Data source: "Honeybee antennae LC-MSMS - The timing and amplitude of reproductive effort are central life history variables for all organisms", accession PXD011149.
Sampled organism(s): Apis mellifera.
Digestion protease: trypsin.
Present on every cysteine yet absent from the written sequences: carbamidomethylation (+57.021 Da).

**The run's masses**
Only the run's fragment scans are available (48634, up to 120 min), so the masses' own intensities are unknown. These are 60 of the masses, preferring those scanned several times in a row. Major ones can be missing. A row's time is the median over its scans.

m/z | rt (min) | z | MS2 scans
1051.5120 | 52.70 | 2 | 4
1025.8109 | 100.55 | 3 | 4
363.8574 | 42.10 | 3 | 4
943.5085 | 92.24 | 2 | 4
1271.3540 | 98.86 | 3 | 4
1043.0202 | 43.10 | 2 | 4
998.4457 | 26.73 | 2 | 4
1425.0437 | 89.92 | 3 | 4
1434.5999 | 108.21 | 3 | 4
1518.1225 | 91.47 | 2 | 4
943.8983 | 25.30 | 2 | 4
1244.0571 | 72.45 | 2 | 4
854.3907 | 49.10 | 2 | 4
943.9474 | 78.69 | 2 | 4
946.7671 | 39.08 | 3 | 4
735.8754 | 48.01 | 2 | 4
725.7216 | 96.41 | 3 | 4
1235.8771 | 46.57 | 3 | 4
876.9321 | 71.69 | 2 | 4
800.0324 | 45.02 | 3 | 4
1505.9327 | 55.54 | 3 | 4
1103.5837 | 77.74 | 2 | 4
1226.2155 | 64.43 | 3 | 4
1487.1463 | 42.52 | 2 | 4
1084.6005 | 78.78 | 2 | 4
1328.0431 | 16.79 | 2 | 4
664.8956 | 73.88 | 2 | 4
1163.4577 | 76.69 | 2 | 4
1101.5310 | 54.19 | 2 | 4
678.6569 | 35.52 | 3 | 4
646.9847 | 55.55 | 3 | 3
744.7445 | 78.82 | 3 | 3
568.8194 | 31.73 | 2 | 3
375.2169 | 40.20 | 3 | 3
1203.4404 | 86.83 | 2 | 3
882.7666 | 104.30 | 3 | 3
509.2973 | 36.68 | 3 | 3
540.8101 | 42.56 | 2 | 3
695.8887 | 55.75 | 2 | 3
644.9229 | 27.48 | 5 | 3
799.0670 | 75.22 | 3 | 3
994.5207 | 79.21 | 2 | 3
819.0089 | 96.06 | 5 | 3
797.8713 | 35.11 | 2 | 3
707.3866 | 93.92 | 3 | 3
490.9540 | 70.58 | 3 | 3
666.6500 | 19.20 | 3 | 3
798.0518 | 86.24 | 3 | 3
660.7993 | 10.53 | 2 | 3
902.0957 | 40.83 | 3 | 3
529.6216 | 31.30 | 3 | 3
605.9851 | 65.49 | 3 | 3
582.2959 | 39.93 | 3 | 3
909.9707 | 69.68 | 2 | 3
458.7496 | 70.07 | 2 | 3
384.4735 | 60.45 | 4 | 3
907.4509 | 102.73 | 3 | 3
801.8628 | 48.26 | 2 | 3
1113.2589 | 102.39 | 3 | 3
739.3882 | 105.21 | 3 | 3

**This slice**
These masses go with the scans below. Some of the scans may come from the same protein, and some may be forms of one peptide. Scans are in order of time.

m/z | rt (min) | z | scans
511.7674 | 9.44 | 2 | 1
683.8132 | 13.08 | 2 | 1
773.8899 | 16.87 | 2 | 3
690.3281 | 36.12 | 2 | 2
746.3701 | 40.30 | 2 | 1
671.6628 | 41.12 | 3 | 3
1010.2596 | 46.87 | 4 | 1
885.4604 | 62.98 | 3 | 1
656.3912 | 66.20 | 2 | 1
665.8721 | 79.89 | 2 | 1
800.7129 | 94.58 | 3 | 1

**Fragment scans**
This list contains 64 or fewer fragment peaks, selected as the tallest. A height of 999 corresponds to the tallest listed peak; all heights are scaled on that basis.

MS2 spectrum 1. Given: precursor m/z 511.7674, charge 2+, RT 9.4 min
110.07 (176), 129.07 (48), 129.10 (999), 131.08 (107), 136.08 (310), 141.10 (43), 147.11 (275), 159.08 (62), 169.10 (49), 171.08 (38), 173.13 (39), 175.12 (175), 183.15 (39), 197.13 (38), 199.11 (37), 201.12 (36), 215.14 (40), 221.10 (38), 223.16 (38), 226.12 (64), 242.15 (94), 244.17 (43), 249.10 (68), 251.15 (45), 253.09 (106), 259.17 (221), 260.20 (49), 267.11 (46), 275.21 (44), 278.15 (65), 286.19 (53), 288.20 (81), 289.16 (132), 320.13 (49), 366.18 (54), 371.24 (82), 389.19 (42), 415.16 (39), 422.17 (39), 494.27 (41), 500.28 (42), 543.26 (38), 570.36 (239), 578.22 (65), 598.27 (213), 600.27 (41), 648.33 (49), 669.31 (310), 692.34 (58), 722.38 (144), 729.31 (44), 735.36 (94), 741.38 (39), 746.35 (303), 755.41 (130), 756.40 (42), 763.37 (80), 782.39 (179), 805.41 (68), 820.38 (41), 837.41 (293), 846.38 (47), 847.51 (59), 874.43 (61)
Possible sequences:
1. GKDGQNYLK	near certain, 99%
Source protein: Circadian clock-controlled protein (726981, A0A7M7G381)
Ions assigned: 147.11 is y1; 260.20 is y2; 722.38 is y6; 837.41 is y7; 600.27 is b6; 129.10 is y1-H2O; 820.38 is y7-NH3; 169.10 is b2-NH3; 171.08 is b4-NH3++; 136.08 is imm(Y)

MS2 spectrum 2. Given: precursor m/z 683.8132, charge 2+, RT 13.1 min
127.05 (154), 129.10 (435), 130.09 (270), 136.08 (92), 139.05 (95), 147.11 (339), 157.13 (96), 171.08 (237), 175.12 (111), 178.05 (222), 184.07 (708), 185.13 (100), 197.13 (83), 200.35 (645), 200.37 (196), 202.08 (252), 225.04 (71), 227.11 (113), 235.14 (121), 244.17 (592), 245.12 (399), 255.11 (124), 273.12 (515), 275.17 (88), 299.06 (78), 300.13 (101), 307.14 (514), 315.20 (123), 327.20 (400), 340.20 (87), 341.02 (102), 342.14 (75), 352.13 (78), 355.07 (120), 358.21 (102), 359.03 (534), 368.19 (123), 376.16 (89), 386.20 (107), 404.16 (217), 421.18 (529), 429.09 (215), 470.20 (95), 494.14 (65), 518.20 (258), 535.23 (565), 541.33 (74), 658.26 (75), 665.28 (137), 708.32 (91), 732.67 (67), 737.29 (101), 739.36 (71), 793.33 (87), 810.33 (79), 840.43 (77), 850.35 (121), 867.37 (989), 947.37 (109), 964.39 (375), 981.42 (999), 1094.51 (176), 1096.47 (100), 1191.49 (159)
Possible sequences:
1. GSGALNGQFNNCK	near certain, 99%
Source protein: Circadian clock-controlled protein (726981, A0A7M7G381)
Ions assigned: 147.11 is y1; 307.14 is y2; 421.18 is y3; 535.23 is y4; 867.37 is y7; 981.42 is y8; 1094.51 is y9; 202.08 is b3; 273.12 is b4; 386.20 is b5; 129.10 is y1-H2O; 130.09 is y1-NH3; 404.16 is y3-NH3; 518.20 is y4-NH3; 665.28 is y5-NH3; 793.33 is y6-NH3; 850.35 is y7-NH3; 964.39 is y8-NH3; 127.05 is b2-H2O; 184.07 is b3-H2O; 255.11 is b4-H2O; 368.19 is b5-H2O; 245.12 is a4; 358.21 is a5; 157.13 is int. AL-CO; 185.13 is int. AL; 300.13 is int. NGQ; 376.16 is int. FNN

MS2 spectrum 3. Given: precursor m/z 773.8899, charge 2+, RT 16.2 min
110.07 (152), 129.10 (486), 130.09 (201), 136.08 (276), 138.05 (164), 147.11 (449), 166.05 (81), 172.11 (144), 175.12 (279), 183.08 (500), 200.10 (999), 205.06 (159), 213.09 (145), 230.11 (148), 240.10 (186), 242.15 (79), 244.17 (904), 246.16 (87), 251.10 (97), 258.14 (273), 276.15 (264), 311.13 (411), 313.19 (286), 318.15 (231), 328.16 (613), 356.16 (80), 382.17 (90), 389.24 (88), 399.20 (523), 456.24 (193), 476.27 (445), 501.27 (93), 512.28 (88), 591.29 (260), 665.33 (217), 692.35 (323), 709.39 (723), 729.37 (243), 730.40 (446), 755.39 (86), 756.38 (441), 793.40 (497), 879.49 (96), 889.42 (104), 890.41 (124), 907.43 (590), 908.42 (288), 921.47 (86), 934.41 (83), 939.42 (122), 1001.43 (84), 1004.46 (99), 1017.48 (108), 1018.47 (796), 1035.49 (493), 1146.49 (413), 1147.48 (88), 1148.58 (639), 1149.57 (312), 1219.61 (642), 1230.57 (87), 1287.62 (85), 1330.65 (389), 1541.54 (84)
Possible sequences:
1. AQQALQNTTDSIEK	near certain, 99%
Source protein: Calcyphosin-like protein (409367, A0A7M7R3B3)
Ions assigned: 147.11 is y1; 276.15 is y2; 389.24 is y3; 476.27 is y4; 591.29 is y5; 692.35 is y6; 793.40 is y7; 907.43 is y8; 1035.49 is y9; 1148.58 is y10; 1219.61 is y11; 200.10 is b2; 328.16 is b3; 399.20 is b4; 512.28 is b5; 129.10 is y1-H2O; 130.09 is y1-NH3; 258.14 is y2-H2O; 889.42 is y8-H2O; 890.41 is y8-NH3; 1017.48 is y9-H2O; 1018.47 is y9-NH3; 1330.65 is y12-NH3; 665.33 is y12-H2O++; 729.37 is y13-H2O++; 183.08 is b2-NH3; 311.13 is b3-NH3; 382.17 is b4-NH3; 172.11 is a2; 242.15 is int. LQ; 313.19 is int. QAL

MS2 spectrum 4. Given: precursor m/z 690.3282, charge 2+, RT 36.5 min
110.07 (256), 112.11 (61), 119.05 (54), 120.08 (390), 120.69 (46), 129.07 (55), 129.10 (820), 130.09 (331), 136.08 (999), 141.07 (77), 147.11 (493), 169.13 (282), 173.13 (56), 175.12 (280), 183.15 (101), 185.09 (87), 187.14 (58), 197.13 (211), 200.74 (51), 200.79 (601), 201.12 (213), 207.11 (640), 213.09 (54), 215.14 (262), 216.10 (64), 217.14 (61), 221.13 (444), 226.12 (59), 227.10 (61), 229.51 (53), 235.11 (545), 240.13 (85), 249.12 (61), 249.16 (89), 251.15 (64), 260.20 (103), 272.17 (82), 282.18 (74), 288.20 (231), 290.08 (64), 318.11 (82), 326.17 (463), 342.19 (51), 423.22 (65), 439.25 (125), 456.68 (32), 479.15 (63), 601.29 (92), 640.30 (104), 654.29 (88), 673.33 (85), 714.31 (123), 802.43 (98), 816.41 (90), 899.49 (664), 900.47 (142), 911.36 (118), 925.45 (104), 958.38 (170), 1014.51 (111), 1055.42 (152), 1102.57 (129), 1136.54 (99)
Possible sequences:
1. YAMDPIAQDDIK	near certain, 99%
Source protein: Nuclear pore complex protein Nup54 isoform X1 (410972, A0A7M7GJW5)
Ions assigned: 147.11 is y1; 260.20 is y2; 802.43 is y7; 1014.51 is y9; 235.11 is b2; 129.10 is y1-H2O; 130.09 is y1-NH3; 601.29 is y5-NH3; 207.11 is a2; 282.18 is int. PIA; 318.11 is int. AMD; 326.17 is int. DPI; 640.30 is int. PIAQDD; 136.08 is imm(Y)

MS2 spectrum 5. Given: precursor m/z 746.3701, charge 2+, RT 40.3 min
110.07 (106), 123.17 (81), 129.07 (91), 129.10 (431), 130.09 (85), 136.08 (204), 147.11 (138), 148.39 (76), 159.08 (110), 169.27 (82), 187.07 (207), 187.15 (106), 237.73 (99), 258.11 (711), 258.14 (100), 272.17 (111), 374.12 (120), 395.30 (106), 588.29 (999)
Possible sequences:
1. DAAVYGVEVPGTEGK	likely, 75%
2. something unlisted	long shot, 25%
Source protein: Very long-chain fatty acid transport protein (408920, A0A7M7GV61), if the peptide is right
Ions assigned: 147.11 is y1; 588.29 is y6; 187.07 is b2; 258.11 is b3; 129.10 is y1-H2O; 130.09 is y1-NH3; 159.08 is a2; 136.08 is imm(Y)

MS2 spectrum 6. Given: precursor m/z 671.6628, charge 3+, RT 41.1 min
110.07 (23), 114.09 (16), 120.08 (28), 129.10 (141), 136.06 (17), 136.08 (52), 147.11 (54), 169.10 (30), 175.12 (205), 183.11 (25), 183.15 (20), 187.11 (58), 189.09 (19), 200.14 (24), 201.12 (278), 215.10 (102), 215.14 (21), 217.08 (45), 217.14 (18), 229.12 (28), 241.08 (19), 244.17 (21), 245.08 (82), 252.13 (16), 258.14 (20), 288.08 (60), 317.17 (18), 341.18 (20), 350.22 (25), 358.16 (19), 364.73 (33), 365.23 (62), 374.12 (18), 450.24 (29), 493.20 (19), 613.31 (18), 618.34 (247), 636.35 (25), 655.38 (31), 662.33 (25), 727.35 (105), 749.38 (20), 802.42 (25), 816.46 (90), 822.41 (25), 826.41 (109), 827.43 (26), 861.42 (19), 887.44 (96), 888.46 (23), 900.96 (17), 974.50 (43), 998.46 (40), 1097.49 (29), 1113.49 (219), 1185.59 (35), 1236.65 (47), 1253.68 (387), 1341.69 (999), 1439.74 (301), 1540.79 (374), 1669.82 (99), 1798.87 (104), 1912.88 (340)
Possible sequences:
1. VDEETGEPLRGPDGLCIR	very likely, 90%
Source protein: Very long-chain fatty acid transport protein (408920, A0A7M7GV61)
Ions assigned: 175.12 is y1; 618.34 is y5; 887.44 is y8; 1253.68 is y11; 1439.74 is y13; 1540.79 is y14; 1669.82 is y15; 1798.87 is y16; 215.10 is b2; 1236.65 is y11-NH3; 826.41 is y15-H2O++; 187.11 is a2; 374.12 is int. DEE; 636.35 is int. PLRGPD

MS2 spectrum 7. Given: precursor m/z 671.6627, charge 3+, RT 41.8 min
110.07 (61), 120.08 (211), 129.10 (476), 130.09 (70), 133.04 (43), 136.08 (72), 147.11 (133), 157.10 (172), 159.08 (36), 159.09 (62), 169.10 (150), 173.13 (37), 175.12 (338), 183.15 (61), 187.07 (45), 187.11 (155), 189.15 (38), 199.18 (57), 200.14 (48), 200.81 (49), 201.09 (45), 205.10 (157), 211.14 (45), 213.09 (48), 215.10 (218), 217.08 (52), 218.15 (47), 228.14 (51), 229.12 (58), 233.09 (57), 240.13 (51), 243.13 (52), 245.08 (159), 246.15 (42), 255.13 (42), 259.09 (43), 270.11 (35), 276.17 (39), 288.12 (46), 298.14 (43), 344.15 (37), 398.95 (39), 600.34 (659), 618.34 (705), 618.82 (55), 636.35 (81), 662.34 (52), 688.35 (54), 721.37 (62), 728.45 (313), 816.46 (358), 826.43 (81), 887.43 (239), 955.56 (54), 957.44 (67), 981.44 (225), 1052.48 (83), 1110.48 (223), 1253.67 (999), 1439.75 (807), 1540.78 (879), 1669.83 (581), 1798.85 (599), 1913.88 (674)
The same precursor as scan 6. The peaks in common include scan 6's y1, y5, y8, y11, y13, y14, y15 and y16.
Possible sequences:
1. VDEETGEPLRGPDGLCIR	near certain, 99%
Source protein: Very long-chain fatty acid transport protein (408920, A0A7M7GV61)
Ions assigned: 175.12 is y1; 618.34 is y5; 887.43 is y8; 1253.67 is y11; 1439.75 is y13; 1540.78 is y14; 1669.83 is y15; 1798.85 is y16; 1913.88 is y17; 957.44 is y17++; 215.10 is b2; 344.15 is b3; 618.82 is y11-NH3++; 826.43 is y15-H2O++; 187.11 is a2; 159.08 is int. TG; 183.15 is int. PL-CO; 187.07 is int. GE; 211.14 is int. PL; 213.09 is int. PD; 217.08 is int. DE-CO; 245.08 is int. DE; 259.09 is int. EE; 270.11 is int. GPD; 288.12 is int. ETG; 636.35 is int. PLRGPD; 133.04 is imm(C(cam))

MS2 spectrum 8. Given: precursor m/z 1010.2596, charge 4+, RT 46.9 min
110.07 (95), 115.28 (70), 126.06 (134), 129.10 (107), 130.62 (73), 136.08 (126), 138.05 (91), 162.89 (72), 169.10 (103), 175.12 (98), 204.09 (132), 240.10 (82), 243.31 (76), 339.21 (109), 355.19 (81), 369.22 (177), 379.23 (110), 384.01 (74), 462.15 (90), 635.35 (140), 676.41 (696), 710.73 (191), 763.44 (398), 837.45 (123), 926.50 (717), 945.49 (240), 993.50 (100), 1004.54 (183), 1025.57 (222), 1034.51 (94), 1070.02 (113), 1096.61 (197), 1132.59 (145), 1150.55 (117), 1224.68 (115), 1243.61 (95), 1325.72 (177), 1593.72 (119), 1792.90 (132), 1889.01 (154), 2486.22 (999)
Possible sequences:
1. PAPLQQQQIQYEQPAYQHPTQTHTQAVYSPPLPPR	very likely, 90%
Source protein: Extensin (LOC725547, A0A7M7L6H3)
Ions assigned: 175.12 is y1; 369.22 is y3; 676.41 is y6; 763.44 is y7; 926.50 is y8; 1025.57 is y9; 1096.61 is y10; 1224.68 is y11; 1325.72 is y12; 945.49 is y17++; 2486.22 is y22; 1243.61 is y22++; 169.10 is b2; 379.23 is b4; 635.35 is b6; 1004.54 is b9; 1132.59 is b10; 837.45 is y15-H2O++; 110.07 is imm(H); 136.08 is imm(Y)

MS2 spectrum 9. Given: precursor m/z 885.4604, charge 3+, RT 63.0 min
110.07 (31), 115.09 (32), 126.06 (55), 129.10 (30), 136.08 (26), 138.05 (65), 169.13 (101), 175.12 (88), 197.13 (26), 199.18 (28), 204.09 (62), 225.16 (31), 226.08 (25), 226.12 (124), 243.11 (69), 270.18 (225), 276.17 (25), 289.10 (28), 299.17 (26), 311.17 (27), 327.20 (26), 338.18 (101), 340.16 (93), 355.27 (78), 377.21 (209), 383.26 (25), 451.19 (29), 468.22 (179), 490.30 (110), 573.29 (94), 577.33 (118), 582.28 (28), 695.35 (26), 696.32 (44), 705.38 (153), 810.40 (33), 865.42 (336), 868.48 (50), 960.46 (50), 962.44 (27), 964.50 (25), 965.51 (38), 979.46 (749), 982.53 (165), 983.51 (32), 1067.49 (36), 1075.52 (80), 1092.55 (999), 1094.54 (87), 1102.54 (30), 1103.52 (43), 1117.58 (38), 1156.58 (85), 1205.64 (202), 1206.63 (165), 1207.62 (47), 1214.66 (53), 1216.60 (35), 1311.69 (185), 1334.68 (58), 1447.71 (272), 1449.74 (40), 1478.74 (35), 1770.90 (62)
Possible sequences:
1. VGIIGGSGLNNPQNQILNCQSITTR	near certain, 99%
Source protein: S-methyl-5'-thioadenosine phosphorylase (LOC552740, A0A7M7R9L1)
Ions assigned: 175.12 is y1; 276.17 is y2; 377.21 is y3; 490.30 is y4; 577.33 is y5; 705.38 is y6; 865.42 is y7; 979.46 is y8; 1092.55 is y9; 1205.64 is y10; 1447.71 is y12; 270.18 is b3; 383.26 is b4; 868.48 is b10; 982.53 is b11; 1449.74 is b15; 962.44 is y8-NH3; 1075.52 is y9-NH3; 965.51 is b11-NH3; 129.10 is a2; 355.27 is a4; 226.12 is int. PQ; 243.11 is int. QN; 289.10 is int. CQ; 340.16 is int. NPQ; 468.22 is int. PQNQ

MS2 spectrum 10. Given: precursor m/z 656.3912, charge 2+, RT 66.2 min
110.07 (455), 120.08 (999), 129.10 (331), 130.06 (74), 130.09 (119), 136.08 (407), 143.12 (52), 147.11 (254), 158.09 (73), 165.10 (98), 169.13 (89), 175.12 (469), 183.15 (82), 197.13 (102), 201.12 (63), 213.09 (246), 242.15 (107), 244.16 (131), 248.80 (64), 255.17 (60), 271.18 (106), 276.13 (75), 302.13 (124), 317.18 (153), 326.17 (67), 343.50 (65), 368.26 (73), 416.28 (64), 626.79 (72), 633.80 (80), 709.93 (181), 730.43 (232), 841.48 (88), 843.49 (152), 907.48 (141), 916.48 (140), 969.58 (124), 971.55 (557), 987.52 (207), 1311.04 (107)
Possible sequences:
1. AGLVGALLNTNLR	very likely, 85%
2. something unlisted	long shot, 15%
Source protein: Very long-chain fatty acid transport protein (408920, A0A7M7GV61)
Ions assigned: 175.12 is y1; 730.43 is y6; 843.49 is y7; 971.55 is y9; 242.15 is b3; 158.09 is y1-NH3; 271.18 is y2-NH3

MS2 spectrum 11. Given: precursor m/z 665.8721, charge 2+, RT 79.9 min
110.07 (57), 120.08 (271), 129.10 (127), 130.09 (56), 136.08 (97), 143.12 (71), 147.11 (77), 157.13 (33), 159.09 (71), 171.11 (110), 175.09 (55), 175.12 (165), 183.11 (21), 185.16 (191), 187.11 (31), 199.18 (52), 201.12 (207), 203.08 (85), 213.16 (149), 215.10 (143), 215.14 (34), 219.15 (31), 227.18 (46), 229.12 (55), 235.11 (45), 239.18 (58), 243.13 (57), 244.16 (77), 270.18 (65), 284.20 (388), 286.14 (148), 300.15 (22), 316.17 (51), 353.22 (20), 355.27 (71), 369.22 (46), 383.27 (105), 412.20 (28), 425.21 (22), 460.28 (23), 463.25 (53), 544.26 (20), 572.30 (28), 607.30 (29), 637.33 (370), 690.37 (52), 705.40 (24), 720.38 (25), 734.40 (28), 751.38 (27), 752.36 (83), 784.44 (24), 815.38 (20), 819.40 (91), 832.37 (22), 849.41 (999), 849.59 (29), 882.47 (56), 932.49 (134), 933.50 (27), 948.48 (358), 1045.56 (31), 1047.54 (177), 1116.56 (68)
Possible sequences:
1. GLLVVPDSFLDR	near certain, 99%
Source protein: S-methyl-5'-thioadenosine phosphorylase (LOC552740, A0A7M7R9L1)
Ions assigned: 175.12 is y1; 637.33 is y5; 752.36 is y6; 849.41 is y7; 425.21 is y7++; 948.48 is y8; 1047.54 is y9; 171.11 is b2; 284.20 is b3; 383.27 is b4; 832.37 is y7-NH3; 143.12 is a2; 355.27 is a4; 185.16 is int. LV-CO; 199.18 is int. LL-CO; 201.12 is int. LD-CO; 213.16 is int. LV; 227.18 is int. LL; 229.12 is int. LD; 235.11 is int. SF; 120.08 is imm(F)
Probable second peptide in the scan: VDAIIETELAEK, charge 2, m/z 665.86; its peaks: 147.11 is y1; 215.10 is b2; 286.14 is b3; 460.28 is y4; 690.37 is y6; 819.40 is y7

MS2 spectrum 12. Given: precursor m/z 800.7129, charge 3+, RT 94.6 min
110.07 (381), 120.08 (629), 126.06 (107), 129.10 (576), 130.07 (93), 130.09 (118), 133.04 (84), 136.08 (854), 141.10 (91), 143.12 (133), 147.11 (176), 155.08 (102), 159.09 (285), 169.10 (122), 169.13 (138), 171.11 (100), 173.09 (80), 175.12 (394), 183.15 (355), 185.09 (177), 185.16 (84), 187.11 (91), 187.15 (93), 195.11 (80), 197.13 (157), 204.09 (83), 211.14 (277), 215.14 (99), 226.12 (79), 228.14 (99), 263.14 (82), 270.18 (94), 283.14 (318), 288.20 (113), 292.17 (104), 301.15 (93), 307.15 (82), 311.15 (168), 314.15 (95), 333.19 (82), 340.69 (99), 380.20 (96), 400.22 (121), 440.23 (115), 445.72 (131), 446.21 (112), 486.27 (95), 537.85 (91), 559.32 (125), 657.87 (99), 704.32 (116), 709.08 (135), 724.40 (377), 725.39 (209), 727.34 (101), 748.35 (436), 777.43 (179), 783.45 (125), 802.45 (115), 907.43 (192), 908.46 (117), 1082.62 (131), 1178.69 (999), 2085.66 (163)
Possible sequences: none found

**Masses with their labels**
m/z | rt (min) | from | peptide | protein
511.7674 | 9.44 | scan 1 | GKDGQNYLK | Circadian clock-controlled protein (A0A7M7G381)
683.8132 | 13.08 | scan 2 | GSGALNGQFNNCK | Circadian clock-controlled protein (A0A7M7G381)
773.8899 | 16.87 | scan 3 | AQQALQNTTDSIEK | Calcyphosin-like protein (A0A7M7R3B3)
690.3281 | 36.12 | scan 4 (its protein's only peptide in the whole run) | YAMDPIAQDDIK | Nuclear pore complex protein Nup54 isoform X1 (A0A7M7GJW5) (rests on one peptide)
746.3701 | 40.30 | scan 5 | DAAVYGVEVPGTEGK (uncertain) | Very long-chain fatty acid transport protein (A0A7M7GV61), if the peptide is right
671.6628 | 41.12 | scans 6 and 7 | VDEETGEPLRGPDGLCIR | Very long-chain fatty acid transport protein (A0A7M7GV61)
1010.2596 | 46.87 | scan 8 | PAPLQQQQIQYEQPAYQHPTQTHTQAVYSPPLPPR | Extensin (A0A7M7L6H3)
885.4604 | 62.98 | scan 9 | VGIIGGSGLNNPQNQILNCQSITTR | S-methyl-5'-thioadenosine phosphorylase (A0A7M7R9L1)
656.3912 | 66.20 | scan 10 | AGLVGALLNTNLR | Very long-chain fatty acid transport protein (A0A7M7GV61)
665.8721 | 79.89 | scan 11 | GLLVVPDSFLDR | S-methyl-5'-thioadenosine phosphorylase (A0A7M7R9L1)
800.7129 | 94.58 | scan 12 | not assigned | -

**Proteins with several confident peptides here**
- Scans 1 and 2: 2 peptides of Circadian clock-controlled protein (726981, A0A7M7G381). These scans cover residues 138-150 and 162-170 of its 249 residues.
- Scans 6, 7 and 10: 2 peptides of Very long-chain fatty acid transport protein (408920, A0A7M7GV61). These scans cover residues 133-145 and 405-422 of its 626 residues. Scan 5 may belong here too.
- Scans 9 and 11: 2 peptides of S-methyl-5'-thioadenosine phosphorylase (LOC552740, A0A7M7R9L1). These scans cover residues 8-32 and 106-117 of its 285 residues.